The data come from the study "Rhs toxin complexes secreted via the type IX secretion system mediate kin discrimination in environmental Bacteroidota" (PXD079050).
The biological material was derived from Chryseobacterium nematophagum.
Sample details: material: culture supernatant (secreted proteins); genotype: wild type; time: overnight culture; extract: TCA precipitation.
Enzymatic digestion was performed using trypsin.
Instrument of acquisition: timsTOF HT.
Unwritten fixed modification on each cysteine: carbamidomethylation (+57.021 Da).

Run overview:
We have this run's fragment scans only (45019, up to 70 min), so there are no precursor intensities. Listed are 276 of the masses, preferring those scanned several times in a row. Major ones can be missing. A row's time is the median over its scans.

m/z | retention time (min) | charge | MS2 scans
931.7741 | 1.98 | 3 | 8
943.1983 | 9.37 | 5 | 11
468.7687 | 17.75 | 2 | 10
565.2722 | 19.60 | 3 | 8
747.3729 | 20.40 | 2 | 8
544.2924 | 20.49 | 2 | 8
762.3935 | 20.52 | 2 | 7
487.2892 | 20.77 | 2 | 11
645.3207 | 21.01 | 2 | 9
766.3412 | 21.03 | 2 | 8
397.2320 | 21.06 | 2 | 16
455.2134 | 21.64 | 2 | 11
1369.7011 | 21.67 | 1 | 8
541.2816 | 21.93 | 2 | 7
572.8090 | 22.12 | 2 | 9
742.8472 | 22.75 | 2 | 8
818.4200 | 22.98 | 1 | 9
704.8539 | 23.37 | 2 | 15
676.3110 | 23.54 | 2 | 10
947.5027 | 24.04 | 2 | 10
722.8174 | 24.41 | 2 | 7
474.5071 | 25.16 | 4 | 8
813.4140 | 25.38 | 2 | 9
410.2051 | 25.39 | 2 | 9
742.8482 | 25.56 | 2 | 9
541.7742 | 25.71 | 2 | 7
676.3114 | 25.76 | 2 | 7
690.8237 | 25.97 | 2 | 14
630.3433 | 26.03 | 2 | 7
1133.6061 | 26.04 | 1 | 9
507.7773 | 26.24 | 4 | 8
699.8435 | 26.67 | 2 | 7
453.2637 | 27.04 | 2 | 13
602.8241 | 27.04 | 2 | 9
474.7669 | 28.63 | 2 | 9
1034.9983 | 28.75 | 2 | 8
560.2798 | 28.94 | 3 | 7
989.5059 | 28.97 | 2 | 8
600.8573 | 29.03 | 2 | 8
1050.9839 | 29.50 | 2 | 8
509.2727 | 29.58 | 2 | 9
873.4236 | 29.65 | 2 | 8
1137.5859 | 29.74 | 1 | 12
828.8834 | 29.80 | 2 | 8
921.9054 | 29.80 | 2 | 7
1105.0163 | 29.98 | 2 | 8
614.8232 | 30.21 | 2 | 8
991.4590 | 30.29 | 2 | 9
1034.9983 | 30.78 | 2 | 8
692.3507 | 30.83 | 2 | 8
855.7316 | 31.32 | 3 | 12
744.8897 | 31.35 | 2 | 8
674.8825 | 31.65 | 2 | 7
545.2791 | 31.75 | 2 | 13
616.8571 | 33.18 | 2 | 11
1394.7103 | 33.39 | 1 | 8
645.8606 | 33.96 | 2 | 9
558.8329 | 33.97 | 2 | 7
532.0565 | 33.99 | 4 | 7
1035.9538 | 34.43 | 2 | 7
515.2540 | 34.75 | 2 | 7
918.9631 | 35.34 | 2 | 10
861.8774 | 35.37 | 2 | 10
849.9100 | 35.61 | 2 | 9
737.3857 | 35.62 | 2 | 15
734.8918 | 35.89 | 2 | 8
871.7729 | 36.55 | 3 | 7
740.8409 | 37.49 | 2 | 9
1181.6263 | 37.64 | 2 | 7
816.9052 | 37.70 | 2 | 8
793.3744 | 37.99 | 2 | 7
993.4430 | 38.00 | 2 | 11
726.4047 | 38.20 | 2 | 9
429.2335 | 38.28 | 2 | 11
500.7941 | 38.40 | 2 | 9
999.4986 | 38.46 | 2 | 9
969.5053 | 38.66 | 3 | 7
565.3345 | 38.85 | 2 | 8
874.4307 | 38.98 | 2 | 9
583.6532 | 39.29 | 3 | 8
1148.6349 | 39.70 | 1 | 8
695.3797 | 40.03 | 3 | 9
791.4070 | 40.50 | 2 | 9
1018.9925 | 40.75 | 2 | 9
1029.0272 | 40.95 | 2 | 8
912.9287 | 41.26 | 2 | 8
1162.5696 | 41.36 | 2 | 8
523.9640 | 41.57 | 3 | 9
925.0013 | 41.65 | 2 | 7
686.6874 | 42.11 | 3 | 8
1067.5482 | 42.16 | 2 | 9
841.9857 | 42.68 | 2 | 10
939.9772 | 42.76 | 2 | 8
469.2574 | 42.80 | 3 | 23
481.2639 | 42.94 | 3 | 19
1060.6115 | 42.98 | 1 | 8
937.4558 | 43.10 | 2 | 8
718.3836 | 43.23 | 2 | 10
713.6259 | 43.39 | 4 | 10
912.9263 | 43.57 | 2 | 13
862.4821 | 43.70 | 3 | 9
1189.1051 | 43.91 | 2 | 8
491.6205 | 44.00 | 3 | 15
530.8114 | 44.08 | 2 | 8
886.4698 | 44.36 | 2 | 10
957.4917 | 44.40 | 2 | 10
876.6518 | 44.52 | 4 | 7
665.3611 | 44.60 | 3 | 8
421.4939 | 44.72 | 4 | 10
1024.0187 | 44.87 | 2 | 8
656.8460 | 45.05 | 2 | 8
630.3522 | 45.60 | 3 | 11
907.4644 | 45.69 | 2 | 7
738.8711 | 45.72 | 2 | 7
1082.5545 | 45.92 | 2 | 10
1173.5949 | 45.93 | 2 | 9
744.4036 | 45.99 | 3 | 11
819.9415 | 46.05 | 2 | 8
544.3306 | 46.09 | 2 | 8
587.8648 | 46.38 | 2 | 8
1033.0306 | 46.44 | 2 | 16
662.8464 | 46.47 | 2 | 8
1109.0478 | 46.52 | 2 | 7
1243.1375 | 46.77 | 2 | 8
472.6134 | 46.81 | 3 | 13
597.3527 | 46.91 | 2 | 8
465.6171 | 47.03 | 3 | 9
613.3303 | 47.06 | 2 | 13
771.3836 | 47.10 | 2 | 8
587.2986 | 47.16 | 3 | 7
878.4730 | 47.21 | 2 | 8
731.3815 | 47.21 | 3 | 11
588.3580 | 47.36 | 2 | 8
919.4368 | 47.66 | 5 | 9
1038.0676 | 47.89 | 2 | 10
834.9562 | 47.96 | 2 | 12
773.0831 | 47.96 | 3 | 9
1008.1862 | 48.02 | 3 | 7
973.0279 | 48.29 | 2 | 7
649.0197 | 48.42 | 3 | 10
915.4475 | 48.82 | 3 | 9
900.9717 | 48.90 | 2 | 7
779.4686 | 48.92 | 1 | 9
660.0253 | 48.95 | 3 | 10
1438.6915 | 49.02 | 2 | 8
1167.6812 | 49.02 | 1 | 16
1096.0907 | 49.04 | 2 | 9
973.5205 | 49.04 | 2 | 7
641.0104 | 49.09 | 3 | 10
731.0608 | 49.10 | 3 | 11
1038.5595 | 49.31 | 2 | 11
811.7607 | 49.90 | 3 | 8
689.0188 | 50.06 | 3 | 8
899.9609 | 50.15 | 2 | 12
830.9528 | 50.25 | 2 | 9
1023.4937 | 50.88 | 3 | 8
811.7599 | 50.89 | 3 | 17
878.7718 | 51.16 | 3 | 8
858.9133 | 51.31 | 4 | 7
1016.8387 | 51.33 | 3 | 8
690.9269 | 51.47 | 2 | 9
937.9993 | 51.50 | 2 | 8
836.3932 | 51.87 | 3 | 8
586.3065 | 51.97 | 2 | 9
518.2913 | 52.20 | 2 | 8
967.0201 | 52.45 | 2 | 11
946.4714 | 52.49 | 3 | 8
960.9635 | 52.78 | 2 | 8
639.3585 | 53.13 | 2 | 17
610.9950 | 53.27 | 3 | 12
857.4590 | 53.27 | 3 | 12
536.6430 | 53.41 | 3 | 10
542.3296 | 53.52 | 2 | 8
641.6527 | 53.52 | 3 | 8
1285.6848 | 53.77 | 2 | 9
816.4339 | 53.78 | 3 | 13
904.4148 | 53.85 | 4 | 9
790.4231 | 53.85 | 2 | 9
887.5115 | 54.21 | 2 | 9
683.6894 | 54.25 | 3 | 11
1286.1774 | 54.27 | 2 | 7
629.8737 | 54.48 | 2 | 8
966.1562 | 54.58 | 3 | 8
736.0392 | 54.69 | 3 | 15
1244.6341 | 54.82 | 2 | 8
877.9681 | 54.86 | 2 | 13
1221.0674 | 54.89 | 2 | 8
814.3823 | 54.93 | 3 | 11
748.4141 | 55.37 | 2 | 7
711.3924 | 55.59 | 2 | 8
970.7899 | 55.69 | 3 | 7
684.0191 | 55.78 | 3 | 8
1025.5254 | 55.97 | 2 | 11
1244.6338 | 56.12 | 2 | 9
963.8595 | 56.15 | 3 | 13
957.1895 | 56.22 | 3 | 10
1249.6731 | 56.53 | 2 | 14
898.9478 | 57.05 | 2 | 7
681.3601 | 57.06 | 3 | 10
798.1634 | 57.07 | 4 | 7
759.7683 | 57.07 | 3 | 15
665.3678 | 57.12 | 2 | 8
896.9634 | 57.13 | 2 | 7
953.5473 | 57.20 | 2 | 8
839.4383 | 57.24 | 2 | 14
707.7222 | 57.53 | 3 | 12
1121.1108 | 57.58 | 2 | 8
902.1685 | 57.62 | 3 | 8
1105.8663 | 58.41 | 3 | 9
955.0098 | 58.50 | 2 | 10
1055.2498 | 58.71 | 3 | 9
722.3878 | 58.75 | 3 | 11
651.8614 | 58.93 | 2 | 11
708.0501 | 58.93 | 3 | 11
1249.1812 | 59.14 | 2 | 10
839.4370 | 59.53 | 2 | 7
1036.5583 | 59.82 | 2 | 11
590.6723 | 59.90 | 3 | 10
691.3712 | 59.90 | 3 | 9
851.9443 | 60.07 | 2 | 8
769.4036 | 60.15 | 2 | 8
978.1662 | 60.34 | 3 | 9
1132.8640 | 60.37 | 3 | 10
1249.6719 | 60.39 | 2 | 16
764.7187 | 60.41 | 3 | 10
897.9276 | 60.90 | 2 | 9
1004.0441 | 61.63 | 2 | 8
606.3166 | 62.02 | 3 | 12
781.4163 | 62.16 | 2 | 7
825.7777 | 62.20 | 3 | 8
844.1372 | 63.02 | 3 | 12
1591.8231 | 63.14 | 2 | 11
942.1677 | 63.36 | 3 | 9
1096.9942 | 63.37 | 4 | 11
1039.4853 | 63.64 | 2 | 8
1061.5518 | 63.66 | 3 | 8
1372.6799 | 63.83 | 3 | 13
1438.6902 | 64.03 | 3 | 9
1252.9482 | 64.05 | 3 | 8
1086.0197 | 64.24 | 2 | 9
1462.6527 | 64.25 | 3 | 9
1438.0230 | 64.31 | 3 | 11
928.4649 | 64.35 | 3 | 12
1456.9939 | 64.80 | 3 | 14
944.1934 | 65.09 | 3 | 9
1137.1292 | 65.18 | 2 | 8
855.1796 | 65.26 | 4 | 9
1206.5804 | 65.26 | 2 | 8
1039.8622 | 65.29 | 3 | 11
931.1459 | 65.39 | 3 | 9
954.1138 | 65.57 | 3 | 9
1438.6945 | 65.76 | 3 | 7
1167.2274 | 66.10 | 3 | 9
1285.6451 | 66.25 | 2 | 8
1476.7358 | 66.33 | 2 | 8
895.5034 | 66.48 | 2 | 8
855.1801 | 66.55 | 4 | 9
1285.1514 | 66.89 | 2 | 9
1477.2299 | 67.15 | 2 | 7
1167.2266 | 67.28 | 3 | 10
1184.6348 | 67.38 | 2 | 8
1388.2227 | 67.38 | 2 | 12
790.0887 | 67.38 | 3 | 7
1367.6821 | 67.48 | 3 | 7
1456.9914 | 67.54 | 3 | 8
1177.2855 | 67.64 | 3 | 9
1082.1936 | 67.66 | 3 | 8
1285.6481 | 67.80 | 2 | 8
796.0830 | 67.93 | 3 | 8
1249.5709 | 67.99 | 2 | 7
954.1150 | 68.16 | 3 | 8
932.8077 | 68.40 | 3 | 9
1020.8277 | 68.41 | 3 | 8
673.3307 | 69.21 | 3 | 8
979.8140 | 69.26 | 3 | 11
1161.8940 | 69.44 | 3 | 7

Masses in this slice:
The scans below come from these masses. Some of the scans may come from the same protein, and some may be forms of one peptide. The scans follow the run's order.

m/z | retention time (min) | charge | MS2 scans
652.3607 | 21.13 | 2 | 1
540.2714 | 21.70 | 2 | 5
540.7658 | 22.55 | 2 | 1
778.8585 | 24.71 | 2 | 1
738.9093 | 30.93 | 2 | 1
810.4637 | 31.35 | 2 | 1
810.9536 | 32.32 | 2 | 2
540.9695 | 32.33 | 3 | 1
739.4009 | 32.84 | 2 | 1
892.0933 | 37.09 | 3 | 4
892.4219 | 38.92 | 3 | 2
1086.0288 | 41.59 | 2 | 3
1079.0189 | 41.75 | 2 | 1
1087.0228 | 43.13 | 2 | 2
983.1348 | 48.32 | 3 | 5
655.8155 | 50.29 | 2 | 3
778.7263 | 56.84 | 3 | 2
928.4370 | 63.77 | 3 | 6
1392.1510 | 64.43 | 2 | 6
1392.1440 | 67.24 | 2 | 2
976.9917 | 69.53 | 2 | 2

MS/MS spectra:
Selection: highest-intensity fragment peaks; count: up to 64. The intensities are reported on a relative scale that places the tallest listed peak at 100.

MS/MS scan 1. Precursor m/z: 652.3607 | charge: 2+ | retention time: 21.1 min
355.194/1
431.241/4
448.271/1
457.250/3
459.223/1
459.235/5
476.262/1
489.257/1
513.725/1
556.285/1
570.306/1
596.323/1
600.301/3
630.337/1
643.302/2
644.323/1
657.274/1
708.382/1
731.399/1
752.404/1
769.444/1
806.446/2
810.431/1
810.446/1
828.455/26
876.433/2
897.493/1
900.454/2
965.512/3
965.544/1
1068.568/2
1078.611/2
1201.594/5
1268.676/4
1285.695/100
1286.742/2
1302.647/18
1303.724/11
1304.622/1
Fragment assignments: y7 at 731.399, y8 +P at 828.455, y9 +H at 965.512, y10 +L at 1078.611, b4 at 476.262, y8-18 at 810.446, b4-17 at 459.235, b5-17 at 556.285, b7-18 at 769.444, b8-18 at 897.493, b10-18 at 1068.568, b11-18(2+) at 570.306
Proposed peptide: QPLHPTLQNGAK
ID confidence: very likely
Next best: none
Source protein: a variant or close relative of RHS repeat protein (D1632_15390, A0A3M7L862)

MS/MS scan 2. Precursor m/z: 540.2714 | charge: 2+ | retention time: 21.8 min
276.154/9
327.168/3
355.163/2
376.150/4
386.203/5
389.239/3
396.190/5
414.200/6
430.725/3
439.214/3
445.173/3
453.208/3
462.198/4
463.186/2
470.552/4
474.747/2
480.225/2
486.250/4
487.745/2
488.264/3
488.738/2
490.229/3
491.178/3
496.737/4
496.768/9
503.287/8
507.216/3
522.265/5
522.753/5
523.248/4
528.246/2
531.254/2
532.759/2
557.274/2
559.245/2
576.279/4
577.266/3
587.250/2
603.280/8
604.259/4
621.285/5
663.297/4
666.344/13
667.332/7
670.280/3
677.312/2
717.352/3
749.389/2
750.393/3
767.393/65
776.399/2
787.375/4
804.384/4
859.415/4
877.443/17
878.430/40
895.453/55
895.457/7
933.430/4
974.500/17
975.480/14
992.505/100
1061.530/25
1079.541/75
Fragment assignments: y2 +EK at 276.154, y3 +I at 389.239, y4 +N at 503.287, y5 +Y at 666.344, y6 +T at 767.393, y7 +Q at 895.453, y8 +P at 992.505, b4 at 414.200, b5 +Y at 577.266, b7 +NI at 804.384, b8 +E at 933.430, y4-17 at 486.250, y6-18 at 749.389, y7-18 at 877.443, y7-17 at 878.430, y8-18 at 974.500, y8-17 at 975.480, y8-18(2+) at 487.745, b4-18 at 396.190, b5-18 at 559.245, b7-17 at 787.375, a4 at 386.203, precursor at 1079.541, internal PQT at 327.168, internal PQTY at 490.229, internal QTYN at 507.216, internal PQTYNI at 717.352
Proposed peptide: SPQTYNIEK
ID confidence: near certain
Next best: none
Source protein: RHS repeat protein (D1632_15390, A0A3M7L862)

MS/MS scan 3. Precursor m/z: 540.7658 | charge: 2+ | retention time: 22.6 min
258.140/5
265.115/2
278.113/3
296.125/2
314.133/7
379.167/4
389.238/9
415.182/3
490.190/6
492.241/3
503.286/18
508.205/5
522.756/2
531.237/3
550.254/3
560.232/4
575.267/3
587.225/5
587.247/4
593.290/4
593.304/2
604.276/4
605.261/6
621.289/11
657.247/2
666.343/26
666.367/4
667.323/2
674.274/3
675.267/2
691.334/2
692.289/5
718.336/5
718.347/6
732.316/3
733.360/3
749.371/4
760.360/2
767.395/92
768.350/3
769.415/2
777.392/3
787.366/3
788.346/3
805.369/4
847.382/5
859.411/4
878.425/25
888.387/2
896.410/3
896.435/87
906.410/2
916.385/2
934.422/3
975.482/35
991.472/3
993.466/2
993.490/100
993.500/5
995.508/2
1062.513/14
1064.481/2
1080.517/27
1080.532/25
Against scan 2, the neutral mass is about 0.99 Da heavier. Shared peaks include that scan's y3, y4, y5 and y6. Moved by the same mass: scan 2's b4 to 415.182, b7 to 805.369, b8 to 934.422, y7 to 896.435, y8 to 993.490.
Fragment assignments: y3 +IEK at 389.238, y4 +N at 503.286, y5 +Y at 666.343, y6 +T at 767.395, y7 +Q[+0.9840] at 896.435, y8 +P at 993.490, b3 +SPQ[+0.9840] at 314.133, b4 +T at 415.182, b6 +YN at 692.289, b7 +I at 805.369, b8 +E at 934.422, y2-18 at 258.140, y6-18 at 749.371, y7-18 at 878.425, y8-18 at 975.482, b3-18 at 296.125, b5-18 at 560.232, b6-18 at 674.274, b6-17 at 675.267, b7-18 at 787.366, b7-17 at 788.346, precursor at 1080.517, internal YN at 278.113, internal TYNI at 492.241, internal Q[+0.9840]TYN at 508.205, internal PQ[+0.9840]TYNI at 718.336
Proposed peptide: SPQ[+0.9840]TYNIEK
ID confidence: near certain
Next best: none
Source protein: RHS repeat protein (D1632_15390, A0A3M7L862)

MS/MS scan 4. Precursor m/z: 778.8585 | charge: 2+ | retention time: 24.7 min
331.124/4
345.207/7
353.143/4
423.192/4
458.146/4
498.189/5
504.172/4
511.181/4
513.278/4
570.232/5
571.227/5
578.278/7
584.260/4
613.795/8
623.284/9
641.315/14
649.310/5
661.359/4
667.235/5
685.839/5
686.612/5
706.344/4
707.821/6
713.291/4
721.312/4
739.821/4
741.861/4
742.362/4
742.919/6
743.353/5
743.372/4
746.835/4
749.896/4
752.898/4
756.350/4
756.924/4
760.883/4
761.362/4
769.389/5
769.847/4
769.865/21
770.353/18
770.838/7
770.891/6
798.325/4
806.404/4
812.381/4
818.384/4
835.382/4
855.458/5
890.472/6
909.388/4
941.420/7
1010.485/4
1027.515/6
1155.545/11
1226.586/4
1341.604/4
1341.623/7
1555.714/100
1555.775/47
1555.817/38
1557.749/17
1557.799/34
Fragment assignments: y5 at 641.315, y6 +T at 742.362, y7 +I at 855.458, y10 +EGN at 1155.545, y10(2+) at 578.278, y11 +A at 1226.586, y11(2+) at 613.795, y12 +D at 1341.623, b3 +NTD at 331.124, b8-17 at 798.325, precursor-18(2+) at 769.847, precursor-17(2+) at 770.353
Proposed peptide: NTDAEGNITETTYK
ID confidence: very likely
Next best: none
Source protein: a variant or close relative of RHS repeat protein (D1632_15390, A0A3M7L862)

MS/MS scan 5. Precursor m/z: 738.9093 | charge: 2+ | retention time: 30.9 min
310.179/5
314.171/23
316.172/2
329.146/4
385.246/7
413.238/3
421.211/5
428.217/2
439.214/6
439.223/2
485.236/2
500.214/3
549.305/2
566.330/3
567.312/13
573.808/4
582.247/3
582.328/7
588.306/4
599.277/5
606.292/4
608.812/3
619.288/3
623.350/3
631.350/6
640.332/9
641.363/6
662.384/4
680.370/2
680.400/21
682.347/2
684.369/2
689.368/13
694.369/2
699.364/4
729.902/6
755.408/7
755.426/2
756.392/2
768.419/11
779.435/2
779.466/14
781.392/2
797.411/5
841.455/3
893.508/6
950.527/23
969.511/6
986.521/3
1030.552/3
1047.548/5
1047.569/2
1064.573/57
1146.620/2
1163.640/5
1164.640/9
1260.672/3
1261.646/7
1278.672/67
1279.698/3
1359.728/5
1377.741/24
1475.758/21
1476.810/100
Fragment assignments: y2 +YK at 310.179, y3 +E at 439.223, y4 +K at 567.312, y5 +L at 680.400, y6 +V at 779.466, y7 +N at 893.508, y8 +G at 950.527, y9 +N at 1064.573, y10 +V at 1163.640, y10(2+) at 582.328, y11 +D at 1278.672, y12 +V at 1377.741, y12(2+) at 689.368, b3 +VVD at 314.171, b4 +V at 413.238, b8 at 797.411, y3-18 at 421.211, y4-18 at 549.305, y5-18 at 662.384, y9-17 at 1047.548, y10-17 at 1146.620, y10-17(2+) at 573.808, y11-18 at 1260.672, y11-17 at 1261.646, y12-18 at 1359.728, y12-18(2+) at 680.370, a4 at 385.246, precursor-18(2+) at 729.902, precursor at 1476.810, internal DVN at 329.146, internal VDVN at 428.217
Proposed peptide: VVDVNGNVLKEYK
ID confidence: near certain
Next best: none
Source protein: a variant or close relative of RHS repeat protein (D1632_15390, A0A3M7L862)

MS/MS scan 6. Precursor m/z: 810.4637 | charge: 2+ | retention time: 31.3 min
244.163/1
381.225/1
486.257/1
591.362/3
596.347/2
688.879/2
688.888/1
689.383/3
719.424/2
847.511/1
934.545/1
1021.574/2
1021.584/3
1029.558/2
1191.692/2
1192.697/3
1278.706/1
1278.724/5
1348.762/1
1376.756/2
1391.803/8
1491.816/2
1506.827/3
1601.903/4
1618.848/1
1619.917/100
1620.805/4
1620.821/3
Fragment assignments: y2 +PK at 244.163, y3 +H at 381.225, y5 +PL at 591.362, y6 +Q at 719.424, y7 +K at 847.511, y8 +S at 934.545, y9 +S at 1021.574, y11 +GL at 1191.692, y11(2+) at 596.347, y12 +S at 1278.724, y13 +I at 1391.803, y14 +D at 1506.827, b5 at 486.257, b10 at 1029.558, b13 +PLH at 1376.756, b13(2+) at 688.879, a13 at 1348.762, precursor at 1619.917, b13(2+)+i at 689.383
Proposed peptide: IDISGLSSKQPLHPK
ID confidence: near certain
Next best: none
Source protein: RHS repeat protein (D1632_15390, A0A3M7L862)

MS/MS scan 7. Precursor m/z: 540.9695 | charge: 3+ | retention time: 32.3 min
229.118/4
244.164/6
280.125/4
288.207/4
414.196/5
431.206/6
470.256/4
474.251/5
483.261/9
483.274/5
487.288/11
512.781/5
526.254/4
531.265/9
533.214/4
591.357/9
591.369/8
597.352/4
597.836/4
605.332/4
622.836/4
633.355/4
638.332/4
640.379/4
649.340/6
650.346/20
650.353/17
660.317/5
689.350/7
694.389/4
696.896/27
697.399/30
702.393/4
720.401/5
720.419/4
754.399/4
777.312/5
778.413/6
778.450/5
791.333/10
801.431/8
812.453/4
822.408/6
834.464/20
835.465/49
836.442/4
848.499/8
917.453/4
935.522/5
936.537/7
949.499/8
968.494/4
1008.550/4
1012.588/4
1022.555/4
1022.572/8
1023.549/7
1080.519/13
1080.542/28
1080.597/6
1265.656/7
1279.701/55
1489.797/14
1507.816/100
Relative to scan 6, the neutral mass is about 0.97 Da heavier. The peaks in common include that scan's y2 and y5. Moved by the same mass: that scan's y6 to 720.401, y7 to 848.499, y8 to 935.522, y9 to 1022.555, y12 to 1279.701.
Fragment assignments: y2 +PK at 244.164, y5 +PLH at 591.357, y6 +Q[+0.9840] at 720.401, y7 +K at 848.499, y8 +S at 935.522, y9 +S at 1022.555, y12 +SGL at 1279.701, y13(2+) +I at 696.896, y14 +D at 1507.816, y14(2+) at 754.399, b2 +ID at 229.118, y14-18 at 1489.797, y13(2+)+i at 697.399
Proposed peptide: IDISGLSSKQ[+0.9840]PLHPK
ID confidence: near certain
Next best: none
Source protein: RHS repeat protein (D1632_15390, A0A3M7L862)

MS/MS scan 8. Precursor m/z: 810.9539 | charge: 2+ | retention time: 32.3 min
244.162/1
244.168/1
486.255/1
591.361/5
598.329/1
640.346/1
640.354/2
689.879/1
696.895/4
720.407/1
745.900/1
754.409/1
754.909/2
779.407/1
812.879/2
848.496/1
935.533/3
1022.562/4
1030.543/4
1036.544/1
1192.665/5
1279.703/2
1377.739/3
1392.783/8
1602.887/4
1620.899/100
Same neutral mass as scan 7, at another charge and at about the same time. Recurring here: that scan's y5, y6, y7, y8, y9, y12, y13(2+) and y14(2+).
Fragment assignments: y2 +PK at 244.168, y5 +PLH at 591.361, y6 +Q[+0.9840] at 720.407, y7 +K at 848.496, y8 +S at 935.533, y9 +S at 1022.562, y11 +GL at 1192.665, y12 +S at 1279.703, y12(2+) at 640.354, y13 +I at 1392.783, y13(2+) at 696.895, y14(2+) +D at 754.409, b5 at 486.255, b10 at 1030.543, b13 +PLH at 1377.739, y14-17(2+) at 745.900, precursor at 1620.899, y14(2+)+i at 754.909
Proposed peptide: IDISGLSSKQ[+0.9840]PLHPK
ID confidence: near certain
Next best: none
Source protein: RHS repeat protein (D1632_15390, A0A3M7L862)

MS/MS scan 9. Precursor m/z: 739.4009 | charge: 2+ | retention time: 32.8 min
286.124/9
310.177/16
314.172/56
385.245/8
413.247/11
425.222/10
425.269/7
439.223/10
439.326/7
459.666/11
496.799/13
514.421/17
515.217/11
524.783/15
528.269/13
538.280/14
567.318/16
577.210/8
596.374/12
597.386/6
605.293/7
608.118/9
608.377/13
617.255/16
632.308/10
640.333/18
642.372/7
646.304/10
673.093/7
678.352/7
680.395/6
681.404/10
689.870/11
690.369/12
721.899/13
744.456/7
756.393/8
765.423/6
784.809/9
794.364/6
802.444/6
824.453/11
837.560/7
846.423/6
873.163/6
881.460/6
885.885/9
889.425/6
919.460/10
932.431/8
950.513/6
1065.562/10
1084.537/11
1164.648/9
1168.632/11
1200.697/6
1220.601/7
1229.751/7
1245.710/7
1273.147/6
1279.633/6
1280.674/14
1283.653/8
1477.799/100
Against scan 5, the neutral mass is about 0.98 Da heavier. Recurring here: that scan's b3, b4, y2, y3, y4, y5 and y8. Moved by the same mass, divided by the ion's charge: that scan's y9 to 1065.562, y10 to 1164.648, y11 to 1279.633, y12(2+) to 689.870.
Fragment assignments: y2 +YK at 310.177, y3 +E at 439.223, y4 +K at 567.318, y5 +L at 680.395, y8 +GNV at 950.513, y9 +N[+0.9840] at 1065.562, y10 +V at 1164.648, y11 +D at 1279.633, y11(2+) at 640.333, y12(2+) +V at 689.870, b3 +VVD at 314.172, b4 +V at 413.247, b5 +N[+0.9840] at 528.269, b11 at 1168.632, a4 at 385.245, precursor at 1477.799, y12(2+)+i at 690.369
Proposed peptide: VVDVN[+0.9840]GNVLKEYK
ID confidence: very likely
Next best: none
Source protein: a variant or close relative of RHS repeat protein (D1632_15390, A0A3M7L862)

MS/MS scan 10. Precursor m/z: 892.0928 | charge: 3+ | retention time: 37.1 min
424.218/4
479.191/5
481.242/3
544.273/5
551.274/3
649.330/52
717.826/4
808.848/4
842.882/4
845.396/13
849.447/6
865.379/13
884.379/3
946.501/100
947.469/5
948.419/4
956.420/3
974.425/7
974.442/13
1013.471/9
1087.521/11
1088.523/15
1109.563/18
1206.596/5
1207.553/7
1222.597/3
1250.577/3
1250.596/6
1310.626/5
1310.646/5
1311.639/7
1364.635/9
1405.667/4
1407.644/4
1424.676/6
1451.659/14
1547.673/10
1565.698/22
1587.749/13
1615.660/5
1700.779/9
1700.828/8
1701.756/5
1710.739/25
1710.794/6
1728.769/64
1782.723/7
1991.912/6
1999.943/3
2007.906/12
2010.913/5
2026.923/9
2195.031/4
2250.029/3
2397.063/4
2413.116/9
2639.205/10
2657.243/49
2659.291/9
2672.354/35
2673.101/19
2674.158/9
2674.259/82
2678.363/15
Fragment assignments: y4 at 424.218, y5 +G at 481.242, y7 +PA at 649.330, y9 +SL at 849.447, y10 +P at 946.501, y11 +Y at 1109.563, y13 +SN at 1310.646, y14 +N at 1424.676, y15 +Y at 1587.749, y16 +I at 1700.828, b7 at 845.396, b8 +E at 974.442, b9 +I at 1087.521, b9(2+) at 544.273, b10 +Y at 1250.577, b11 +N at 1364.635, b12 +S at 1451.659, b13 +N at 1565.698, b14 +Y at 1728.769, b17(2+) +PSL at 1013.471, b21(2+) at 1207.553, y12-17 at 1206.596, y14-17 at 1407.644, b8-18 at 956.420, b12-17(2+) at 717.826, b13-18 at 1547.673, b14-18 at 1710.739, b16-17(2+) at 948.419, b17-18 at 2007.906, b19-18(2+) at 1088.523, b21-17 at 2397.063, a10 at 1222.597, a14 at 1700.779, precursor at 2674.259, internal YNSN at 479.191, y13+i at 1311.639
Proposed peptide: TCNKNNIEIYNSNYPSLPAGYGGK
ID confidence: near certain
Next best: none
Source protein: RHS repeat protein (D1632_15390, A0A3M7L862)

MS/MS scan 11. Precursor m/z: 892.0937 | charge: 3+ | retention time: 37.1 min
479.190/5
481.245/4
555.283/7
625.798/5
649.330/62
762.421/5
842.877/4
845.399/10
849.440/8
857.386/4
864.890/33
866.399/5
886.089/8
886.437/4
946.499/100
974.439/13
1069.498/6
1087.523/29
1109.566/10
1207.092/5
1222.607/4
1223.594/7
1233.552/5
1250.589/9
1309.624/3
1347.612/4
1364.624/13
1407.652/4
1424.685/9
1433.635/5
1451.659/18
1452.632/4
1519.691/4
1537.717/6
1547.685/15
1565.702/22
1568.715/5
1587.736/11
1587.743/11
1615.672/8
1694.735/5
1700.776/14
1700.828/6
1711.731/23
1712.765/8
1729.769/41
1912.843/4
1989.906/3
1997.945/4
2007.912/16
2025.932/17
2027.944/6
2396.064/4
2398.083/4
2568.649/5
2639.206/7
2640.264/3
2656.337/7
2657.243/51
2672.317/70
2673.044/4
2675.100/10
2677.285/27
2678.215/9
The same precursor as scan 10 and at about the same time. Shared peaks include that scan's y5, y7, y9, y10, y11, y14, y15 and y16.
Fragment assignments: y5 at 481.245, y7 +PA at 649.330, y8 +L at 762.421, y9 +S at 849.440, y10 +P at 946.499, y11 +Y at 1109.566, y11(2+) at 555.283, y12 +N at 1223.594, y14 +NS at 1424.685, y15 +Y at 1587.743, y16 +I at 1700.828, y22(2+) at 1207.092, b7 at 845.399, b8 +E at 974.439, b9 +I at 1087.523, b10 +Y at 1250.589, b10(2+) at 625.798, b11 +N at 1364.624, b12 +S at 1451.659, b13 +N at 1565.702, b14(2+) +Y at 864.890, b16 +PS at 1912.843, b17 +L at 2025.932, y14-17 at 1407.652, b9-18 at 1069.498, b10-17 at 1233.552, b11-17 at 1347.612, b12-18 at 1433.635, b13-18 at 1547.685, b14-17 at 1711.731, b17-18 at 2007.912, b21-18 at 2396.064, a13 at 1537.717, a17 at 1997.945, precursor-18(3+) at 886.089, internal YNSN at 479.190
Proposed peptide: TCNKNNIEIYNSNYPSLPAGYGGK
ID confidence: near certain
Next best: none
Source protein: RHS repeat protein (D1632_15390, A0A3M7L862)

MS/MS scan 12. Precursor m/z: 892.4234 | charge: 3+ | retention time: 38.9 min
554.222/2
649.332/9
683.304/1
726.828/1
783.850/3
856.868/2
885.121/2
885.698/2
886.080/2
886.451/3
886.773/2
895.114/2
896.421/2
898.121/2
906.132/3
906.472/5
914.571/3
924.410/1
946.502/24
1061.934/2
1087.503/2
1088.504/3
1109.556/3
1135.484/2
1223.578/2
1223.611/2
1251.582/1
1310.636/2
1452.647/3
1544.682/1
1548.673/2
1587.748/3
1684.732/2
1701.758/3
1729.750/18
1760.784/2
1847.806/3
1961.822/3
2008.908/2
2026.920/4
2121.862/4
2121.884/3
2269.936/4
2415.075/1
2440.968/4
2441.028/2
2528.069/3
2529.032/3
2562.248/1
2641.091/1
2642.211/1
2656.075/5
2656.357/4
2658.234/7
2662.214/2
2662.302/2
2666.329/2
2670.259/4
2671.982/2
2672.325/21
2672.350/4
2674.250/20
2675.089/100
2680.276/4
Fragment assignments: y7 at 649.332, y10 +PSL at 946.502, y11 +Y at 1109.556, y12 +N at 1223.611, y13 +S at 1310.636, y15 +YN at 1587.748, b9 at 1088.504, b10 +Y at 1251.582, b11(2+) +N at 683.304, b12 +S at 1452.647, b12(2+) at 726.828, b13(2+) +N at 783.850, b14 +Y at 1729.750, b17 +PSL at 2026.920, b21 at 2415.075, b13-18 at 1548.673, b14-17(2+) at 856.868, b17-18 at 2008.908, a10 at 1223.578, a14 at 1701.758
Proposed peptide: TCNKN[+0.9840]NIEIYNSNYPSLPAGYGGK
ID confidence: long shot
Next best: TCNKNN[+0.9840]IEIYNSNYPSLPAGYGGK, long shot; TCN[+0.9840]KNNIEIYNSNYPSLPAGYGGK, long shot
Too few site-determining ions to place the modification firmly.
Source protein: RHS repeat protein (D1632_15390, A0A3M7L862)

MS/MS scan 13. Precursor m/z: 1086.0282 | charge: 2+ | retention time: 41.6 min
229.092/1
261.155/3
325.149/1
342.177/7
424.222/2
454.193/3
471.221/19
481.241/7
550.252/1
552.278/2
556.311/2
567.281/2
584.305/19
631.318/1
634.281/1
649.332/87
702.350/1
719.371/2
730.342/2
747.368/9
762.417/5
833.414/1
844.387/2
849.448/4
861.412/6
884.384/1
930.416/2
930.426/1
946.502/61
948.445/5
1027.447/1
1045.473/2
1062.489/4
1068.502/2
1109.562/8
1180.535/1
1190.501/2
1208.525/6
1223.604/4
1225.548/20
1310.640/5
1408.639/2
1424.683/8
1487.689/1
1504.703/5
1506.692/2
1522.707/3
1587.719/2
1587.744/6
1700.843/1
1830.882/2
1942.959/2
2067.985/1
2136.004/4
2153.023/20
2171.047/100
Compared with scan 10, the neutral mass is about 503.21 Da lighter. Recurring here: scan 10's y7, y9, y10, y11, y13, y14, y15 and y16. Moved by the same mass: that scan's b7 to 342.177 (b3 here), b8 to 471.221 (b4 here), b9 to 584.305 (b5 here), b10 to 747.368 (b6 here), b11 to 861.412 (b7 here).
Fragment assignments: y3 +GGK at 261.155, y4 +Y at 424.222, y5 +G at 481.241, y6 +A at 552.278, y7 +P at 649.332, y8 +L at 762.417, y9 +S at 849.448, y10 +P at 946.502, y11 +Y at 1109.562, y12 +N at 1223.604, y13 +S at 1310.640, y14 +N at 1424.683, y15 +Y at 1587.744, y16 +I at 1700.843, y18 +IE at 1942.959, b2 +NN at 229.092, b3 +I at 342.177, b4 +E at 471.221, b5 +I at 584.305, b6 +Y at 747.368, b7 +N at 861.412, b8 +S at 948.445, b9 +N at 1062.489, b10 +Y at 1225.548, b13 +PSL at 1522.707, b3-17 at 325.149, b4-17 at 454.193, b5-17 at 567.281, b6-17 at 730.342, b7-17 at 844.387, b8-18 at 930.426, b10-17 at 1208.525, b13-18 at 1504.703, a5 at 556.311, a6 at 719.371, a7 at 833.414, precursor at 2171.047
Proposed peptide: NNIEIYNSNYPSLPAGYGGK
ID confidence: near certain
Next best: none
Source protein: RHS repeat protein (D1632_15390, A0A3M7L862)

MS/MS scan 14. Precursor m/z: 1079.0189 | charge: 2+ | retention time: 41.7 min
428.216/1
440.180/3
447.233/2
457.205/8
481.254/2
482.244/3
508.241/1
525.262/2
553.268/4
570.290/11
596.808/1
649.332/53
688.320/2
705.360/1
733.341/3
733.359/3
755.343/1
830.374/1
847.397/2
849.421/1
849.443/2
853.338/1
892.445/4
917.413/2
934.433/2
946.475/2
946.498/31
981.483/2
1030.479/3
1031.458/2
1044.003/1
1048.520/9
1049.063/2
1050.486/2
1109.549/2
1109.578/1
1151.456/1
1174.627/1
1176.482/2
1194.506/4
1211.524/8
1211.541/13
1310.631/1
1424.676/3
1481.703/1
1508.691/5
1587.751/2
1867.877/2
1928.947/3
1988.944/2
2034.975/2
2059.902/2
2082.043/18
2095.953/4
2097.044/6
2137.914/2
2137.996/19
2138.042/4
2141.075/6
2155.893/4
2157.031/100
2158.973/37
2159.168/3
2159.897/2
Fragment assignments: y7 at 649.332, y9 +SL at 849.443, y10 +P at 946.498, y11 +Y at 1109.549, y13 +SN at 1310.631, y14 +N at 1424.676, y15 +Y at 1587.751, y18 +IDI at 1928.947, b4 at 457.205, b5 +I at 570.290, b6 +Y at 733.359, b7 +N at 847.397, b8 +S at 934.433, b10 +NY at 1211.541, b13 +PSL at 1508.691, b4-17 at 440.180, b5-17 at 553.268, b7-17 at 830.374, b8-17 at 917.413, b9-18 at 1030.479, b9-17 at 1031.458, b10-17 at 1194.506, a6 at 705.360, precursor at 2157.031
Proposed peptide: NNIDIYNSNYPSLPAGYGGK
ID confidence: near certain
Next best: none
Source protein: a variant or close relative of RHS repeat protein (D1632_15390, A0A3M7L862)

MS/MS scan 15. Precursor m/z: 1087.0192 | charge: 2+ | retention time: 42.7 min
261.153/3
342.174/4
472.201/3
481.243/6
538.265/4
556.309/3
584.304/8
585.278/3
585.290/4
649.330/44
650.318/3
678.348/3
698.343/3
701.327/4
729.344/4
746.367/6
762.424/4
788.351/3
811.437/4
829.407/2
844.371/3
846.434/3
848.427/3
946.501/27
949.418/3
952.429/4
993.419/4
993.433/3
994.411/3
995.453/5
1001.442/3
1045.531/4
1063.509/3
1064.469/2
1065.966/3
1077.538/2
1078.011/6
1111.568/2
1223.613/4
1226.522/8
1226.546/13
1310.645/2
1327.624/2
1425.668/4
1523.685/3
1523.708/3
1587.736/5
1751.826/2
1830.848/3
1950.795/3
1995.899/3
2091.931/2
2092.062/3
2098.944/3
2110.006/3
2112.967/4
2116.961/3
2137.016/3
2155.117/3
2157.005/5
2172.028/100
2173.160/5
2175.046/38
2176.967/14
Fragment assignments: y3 +GGK at 261.153, y5 +GY at 481.243, y7 +PA at 649.330, y8 +L at 762.424, y10 +PS at 946.501, y12 +NY at 1223.613, y13 +S at 1310.645, y15 +YN at 1587.736, b4 at 472.201, b5 +I at 585.290, b8 +YNS at 949.418, b10 +NY at 1226.522, b13 +PSL at 1523.708, b7-18 at 844.371, precursor-17(2+) at 1078.011, precursor at 2172.028
Proposed peptide: N[+0.9840]NIEIYNSNYPSLPAGYGGK isolated at M+1
ID confidence: likely
Next best: NNIEIYN[+0.9840]SNYPSLPAGYGGK isolated at M+1, long shot
Source protein: RHS repeat protein (D1632_15390, A0A3M7L862)

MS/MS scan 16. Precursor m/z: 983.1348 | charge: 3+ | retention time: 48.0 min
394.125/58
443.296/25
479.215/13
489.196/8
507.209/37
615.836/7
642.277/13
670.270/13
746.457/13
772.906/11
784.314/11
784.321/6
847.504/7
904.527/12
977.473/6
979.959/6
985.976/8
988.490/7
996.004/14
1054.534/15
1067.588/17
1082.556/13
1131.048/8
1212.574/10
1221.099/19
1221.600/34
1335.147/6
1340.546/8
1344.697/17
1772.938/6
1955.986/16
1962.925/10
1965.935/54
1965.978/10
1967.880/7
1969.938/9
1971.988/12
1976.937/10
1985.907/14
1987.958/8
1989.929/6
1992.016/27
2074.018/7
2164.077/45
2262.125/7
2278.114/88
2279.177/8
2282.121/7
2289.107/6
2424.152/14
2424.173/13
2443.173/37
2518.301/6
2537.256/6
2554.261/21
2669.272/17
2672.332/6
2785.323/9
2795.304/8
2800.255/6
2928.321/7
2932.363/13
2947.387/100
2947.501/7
Fragment assignments: y4 at 443.296, y7 +GFV at 746.457, y8 +T at 847.504, y9 +G at 904.527, y10 +Y at 1067.588, y11(2+) +Y at 615.836, y12 +N at 1344.697, y14(2+) +SL at 772.906, y16 +DI at 1772.938, y20 at 2164.077, y21 +N at 2278.114, y22(2+) +Y at 1221.099, y23 +L at 2554.261, y24 +D at 2669.272, y24(2+) at 1335.147, b3 +YDD at 394.125, b4 +L at 507.209, b5 +Y at 670.270, b6 +N at 784.314, y18-17(2+) at 988.490, y21-17(2+) at 1131.048, y22-17 at 2424.152, y22-17(2+) at 1212.574, y23-17 at 2537.256, b4-18 at 489.196, a4 at 479.215, a5 at 642.277, precursor at 2947.387, y22(2+)+i at 1221.600
Proposed peptide: YDDLYNGNGYDISLNYYGTGFVPAKK
ID confidence: near certain
Next best: none
Source protein: RHS repeat protein (D1632_15390, A0A3M7L862)

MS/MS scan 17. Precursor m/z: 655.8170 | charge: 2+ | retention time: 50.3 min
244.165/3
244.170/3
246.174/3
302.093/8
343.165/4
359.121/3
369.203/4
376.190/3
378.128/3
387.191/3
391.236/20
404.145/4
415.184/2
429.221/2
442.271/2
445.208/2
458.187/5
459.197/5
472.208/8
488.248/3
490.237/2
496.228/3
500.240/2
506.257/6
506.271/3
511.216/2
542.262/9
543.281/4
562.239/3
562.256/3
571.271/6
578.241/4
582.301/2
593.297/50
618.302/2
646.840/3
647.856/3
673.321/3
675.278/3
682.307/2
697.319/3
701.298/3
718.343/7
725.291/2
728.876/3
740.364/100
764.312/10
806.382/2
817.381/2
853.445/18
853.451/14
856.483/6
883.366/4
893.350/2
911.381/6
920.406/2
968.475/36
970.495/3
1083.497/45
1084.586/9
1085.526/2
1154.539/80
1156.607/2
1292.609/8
Fragment assignments: y2 +PK at 244.165, y3 +F at 391.236, y4 +D at 506.257, y5 +S at 593.297, y6 +F at 740.364, y7 +L at 853.445, y8 +D at 968.475, y9 +D at 1083.497, y9(2+) at 542.262, y10 +A at 1154.539, b4 at 343.165, b5 +D at 458.187, b6 +L at 571.271, b7 +F at 718.343, b9 +SD at 920.406, y4-18 at 488.248, y11-18(2+) at 618.302, a6 at 543.281, internal DLF at 376.190, internal ADDL at 415.184
Proposed peptide: GVADDLFSDFPK
ID confidence: near certain
Next best: none
Source protein: a variant or close relative of RHS repeat protein (D1632_15390, A0A3M7L862)

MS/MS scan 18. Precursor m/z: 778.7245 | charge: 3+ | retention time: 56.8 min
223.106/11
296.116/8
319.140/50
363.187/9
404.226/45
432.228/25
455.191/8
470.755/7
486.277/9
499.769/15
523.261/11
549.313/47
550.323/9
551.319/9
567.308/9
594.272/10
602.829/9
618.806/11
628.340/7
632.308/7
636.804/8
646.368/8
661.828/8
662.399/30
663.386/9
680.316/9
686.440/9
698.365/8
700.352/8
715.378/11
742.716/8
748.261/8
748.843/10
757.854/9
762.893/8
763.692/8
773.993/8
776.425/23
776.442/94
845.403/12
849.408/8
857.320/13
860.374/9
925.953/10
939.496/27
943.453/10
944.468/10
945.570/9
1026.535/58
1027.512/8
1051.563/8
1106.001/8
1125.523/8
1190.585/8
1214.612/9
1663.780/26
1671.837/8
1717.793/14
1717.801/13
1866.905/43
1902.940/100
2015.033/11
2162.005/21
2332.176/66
Fragment assignments: y4 at 549.313, y5 +I at 662.399, y6 +N at 776.442, y7 +Y at 939.496, y8 +S at 1026.535, y10 +ST at 1214.612, y17 at 1902.940, b3 +FGN at 319.140, b4 +I at 432.228, b6 +PV at 628.340, b7 +S at 715.378, y17-17(2+) at 943.453, internal PVSFNS at 632.308
Proposed peptide: FGNIPVSFNSGSTSYNINLFR
ID confidence: near certain
Next best: none
Source protein: RHS repeat protein (D1632_15390, A0A3M7L862)

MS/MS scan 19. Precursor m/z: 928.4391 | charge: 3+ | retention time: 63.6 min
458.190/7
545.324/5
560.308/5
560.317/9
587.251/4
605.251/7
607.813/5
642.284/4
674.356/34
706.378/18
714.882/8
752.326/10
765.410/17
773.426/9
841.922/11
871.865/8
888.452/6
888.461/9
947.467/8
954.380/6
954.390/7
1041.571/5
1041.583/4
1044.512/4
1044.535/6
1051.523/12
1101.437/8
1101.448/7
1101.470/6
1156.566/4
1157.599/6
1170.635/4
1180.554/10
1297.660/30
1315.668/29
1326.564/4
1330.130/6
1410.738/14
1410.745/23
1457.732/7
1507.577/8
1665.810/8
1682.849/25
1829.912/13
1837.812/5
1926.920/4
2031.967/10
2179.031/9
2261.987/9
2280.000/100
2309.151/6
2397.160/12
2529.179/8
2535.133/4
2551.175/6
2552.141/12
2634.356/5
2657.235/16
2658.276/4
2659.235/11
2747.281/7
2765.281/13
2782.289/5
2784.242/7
Fragment assignments: y5 at 545.324, y7 +GY at 765.410, y9 +LY at 1041.571, y13 at 1457.732, y15 +PQ at 1682.849, y15(2+) at 841.922, y16 +F at 1829.912, y18 +SD at 2031.967, y19 +F at 2179.031, b5 at 458.190, b6 +F at 605.251, b7 +F at 752.326, b9 +SD at 954.380, b10 +F at 1101.448, b12 +PQ at 1326.564, y15-17 at 1665.810, y17-18 at 1926.920, b6-18 at 587.251, b17-18 at 1837.812, internal PQSSNQ at 642.284
Proposed peptide: GVADDFFSDFPQSSNQLYGYLEGVK
ID confidence: very likely
Next best: none
Source protein: RHS repeat protein (D1632_15390, A0A3M7L862)
Likely co-fragmented peptide: LLYGHYAEPLGTLPQADHFGESMEYDVNGNITR, charge 4, m/z 927.69; its peaks: y5 at 560.317, y6 at 674.356, y7 at 773.426, y8 at 888.452, b8 at 947.467, b9 at 1044.512, y9 at 1051.523, b10 at 1157.599, y10 at 1180.554, b12 at 1315.668, y20 at 2280.000, b22 at 2397.160, b24 at 2657.235

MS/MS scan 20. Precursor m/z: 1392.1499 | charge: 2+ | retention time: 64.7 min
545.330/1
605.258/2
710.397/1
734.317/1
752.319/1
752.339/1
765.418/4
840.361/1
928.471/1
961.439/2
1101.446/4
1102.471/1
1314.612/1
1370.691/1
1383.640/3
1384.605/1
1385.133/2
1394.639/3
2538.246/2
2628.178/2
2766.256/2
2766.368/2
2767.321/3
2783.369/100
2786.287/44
The same neutral mass as scan 19, in a different charge state. Recurring here: scan 19's b6, b7, b10, y5 and y7.
Fragment assignments: y5 at 545.330, y7 +GY at 765.418, y8 +Y at 928.471, y12 at 1370.691, b6 at 605.258, b7 +F at 752.319, b10 +SDF at 1101.446, b7-18 at 734.317, precursor-17(2+) at 1383.640
Proposed peptide: GVADDFFSDFPQSSNQLYGYLEGVK
ID confidence: very likely
Next best: none
Source protein: RHS repeat protein (D1632_15390, A0A3M7L862)

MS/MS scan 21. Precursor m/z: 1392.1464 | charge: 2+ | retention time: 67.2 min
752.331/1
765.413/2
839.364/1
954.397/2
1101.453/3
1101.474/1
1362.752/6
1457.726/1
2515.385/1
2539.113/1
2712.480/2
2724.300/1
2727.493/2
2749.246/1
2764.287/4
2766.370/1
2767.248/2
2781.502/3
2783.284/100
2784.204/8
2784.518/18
The same precursor as scan 20, but 3 min later. Recurring here: scan 20's b7, b10 and y7.
Fragment assignments: y7 at 765.413, y13 at 1457.726, b7 at 752.331, b8 +S at 839.364, b9 +D at 954.397, b10 +F at 1101.453, y22-17 at 2539.113, precursor at 2783.284
Proposed peptide: GVADDFFSDFPQSSNQLYGYLEGVK
ID confidence: very likely
Next best: none
Source protein: RHS repeat protein (D1632_15390, A0A3M7L862)

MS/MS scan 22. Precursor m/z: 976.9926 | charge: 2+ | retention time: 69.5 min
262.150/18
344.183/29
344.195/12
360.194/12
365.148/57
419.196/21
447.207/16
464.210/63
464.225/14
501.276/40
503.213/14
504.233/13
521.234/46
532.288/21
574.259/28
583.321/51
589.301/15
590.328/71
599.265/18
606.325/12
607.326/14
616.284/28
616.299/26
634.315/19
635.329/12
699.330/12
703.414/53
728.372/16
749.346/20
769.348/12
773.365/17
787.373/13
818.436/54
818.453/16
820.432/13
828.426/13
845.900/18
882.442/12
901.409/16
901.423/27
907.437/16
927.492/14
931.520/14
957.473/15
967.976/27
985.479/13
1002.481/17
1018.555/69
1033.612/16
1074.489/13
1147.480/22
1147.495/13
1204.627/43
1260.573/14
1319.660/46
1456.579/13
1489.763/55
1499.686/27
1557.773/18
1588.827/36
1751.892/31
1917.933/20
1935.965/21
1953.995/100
Fragment assignments: y2 +SR at 262.150, y6 at 590.328, y7 +I at 703.414, y8 +D at 818.436, y9 +L at 931.520, y10 +S at 1018.555, y11 +W at 1204.627, y12 +D at 1319.660, y14 +GL at 1489.763, y15 +V at 1588.827, y16 +Y at 1751.892, b3 +SNY at 365.148, b4 +V at 464.210, b5 +G at 521.234, b6 +L at 634.315, b7 +D at 749.346, b6-18 at 616.299, a6 at 606.325, precursor-18(2+) at 967.976
Proposed peptide: SNYVGLDWSLDIGGTISR
ID confidence: near certain
Next best: none
Source protein: RHS repeat protein (D1632_15390, A0A3M7L862)

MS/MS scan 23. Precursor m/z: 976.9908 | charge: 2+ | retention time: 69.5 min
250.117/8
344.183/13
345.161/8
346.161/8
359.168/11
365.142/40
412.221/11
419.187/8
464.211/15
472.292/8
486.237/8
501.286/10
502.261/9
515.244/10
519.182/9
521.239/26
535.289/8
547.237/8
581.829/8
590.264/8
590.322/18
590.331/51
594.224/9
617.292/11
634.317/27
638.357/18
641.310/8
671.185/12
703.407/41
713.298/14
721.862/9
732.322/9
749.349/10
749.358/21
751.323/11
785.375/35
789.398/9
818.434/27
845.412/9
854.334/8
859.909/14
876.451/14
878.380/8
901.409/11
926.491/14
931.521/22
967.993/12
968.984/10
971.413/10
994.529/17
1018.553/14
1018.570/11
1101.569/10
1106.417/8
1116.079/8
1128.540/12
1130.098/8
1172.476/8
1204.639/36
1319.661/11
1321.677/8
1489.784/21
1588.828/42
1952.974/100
Same precursor as scan 22 and at about the same time. The peaks in common include that scan's y7, y8, y9, y10, y11, y12, y14 and y15.
Fragment assignments: y6 at 590.322, y7 +I at 703.407, y8 +D at 818.434, y9 +L at 931.521, y10 +S at 1018.553, y11 +W at 1204.639, y12 +D at 1319.661, y14 +GL at 1489.784, y15 +V at 1588.828, y16(2+) +Y at 876.451, b3 +SNY at 365.142, b4 +V at 464.211, b5 +G at 521.239, b6 +L at 634.317, b7 +D at 749.349, b6-17 at 617.292, b7-17 at 732.322, precursor-18(2+) at 967.993, precursor at 1952.974
Proposed peptide: SNYVGLDWSLDIGGTISR
ID confidence: near certain
Next best: none
Source protein: RHS repeat protein (D1632_15390, A0A3M7L862)

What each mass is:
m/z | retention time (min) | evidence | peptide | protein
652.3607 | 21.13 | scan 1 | QPLHPTLQNGAK | a variant or close relative of RHS repeat protein (A0A3M7L862)
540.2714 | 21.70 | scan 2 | SPQTYNIEK | RHS repeat protein (A0A3M7L862)
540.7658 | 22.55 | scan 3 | SPQ[+0.9840]TYNIEK | RHS repeat protein (A0A3M7L862)
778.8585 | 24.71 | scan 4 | NTDAEGNITETTYK | a variant or close relative of RHS repeat protein (A0A3M7L862)
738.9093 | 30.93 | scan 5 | VVDVNGNVLKEYK | a variant or close relative of RHS repeat protein (A0A3M7L862)
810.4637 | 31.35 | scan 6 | IDISGLSSKQPLHPK | RHS repeat protein (A0A3M7L862)
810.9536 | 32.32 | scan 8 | IDISGLSSKQ[+0.9840]PLHPK | RHS repeat protein (A0A3M7L862)
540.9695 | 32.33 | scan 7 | IDISGLSSKQ[+0.9840]PLHPK | RHS repeat protein (A0A3M7L862)
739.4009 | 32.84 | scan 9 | VVDVN[+0.9840]GNVLKEYK | a variant or close relative of RHS repeat protein (A0A3M7L862)
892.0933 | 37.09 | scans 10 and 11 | TCNKNNIEIYNSNYPSLPAGYGGK | RHS repeat protein (A0A3M7L862)
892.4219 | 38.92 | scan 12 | TCNKN[+0.9840]NIEIYNSNYPSLPAGYGGK (site uncertain) | RHS repeat protein (A0A3M7L862)
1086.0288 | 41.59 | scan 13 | NNIEIYNSNYPSLPAGYGGK | RHS repeat protein (A0A3M7L862)
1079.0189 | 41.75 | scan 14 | NNIDIYNSNYPSLPAGYGGK | a variant or close relative of RHS repeat protein (A0A3M7L862)
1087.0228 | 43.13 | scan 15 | N[+0.9840]NIEIYNSNYPSLPAGYGGK isolated at M+1 (uncertain) | RHS repeat protein (A0A3M7L862)
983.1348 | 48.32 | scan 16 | YDDLYNGNGYDISLNYYGTGFVPAKK | RHS repeat protein (A0A3M7L862)
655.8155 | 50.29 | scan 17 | GVADDLFSDFPK | a variant or close relative of RHS repeat protein (A0A3M7L862)
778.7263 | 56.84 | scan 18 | FGNIPVSFNSGSTSYNINLFR | RHS repeat protein (A0A3M7L862)
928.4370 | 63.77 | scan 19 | GVADDFFSDFPQSSNQLYGYLEGVK | RHS repeat protein (A0A3M7L862)
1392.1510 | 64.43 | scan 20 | GVADDFFSDFPQSSNQLYGYLEGVK | RHS repeat protein (A0A3M7L862)
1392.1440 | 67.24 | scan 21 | GVADDFFSDFPQSSNQLYGYLEGVK | RHS repeat protein (A0A3M7L862)
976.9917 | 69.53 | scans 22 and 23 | SNYVGLDWSLDIGGTISR | RHS repeat protein (A0A3M7L862)

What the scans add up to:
- Scans 1, 2, 3, 4, 5, 6, 7, 8, 9, 10, 11, 12, 13, 14, 15, 16, 17, 18, 19, 20, 21, 22 and 23: 13 peptides of RHS repeat protein (D1632_15390, A0A3M7L862) or of its close relatives.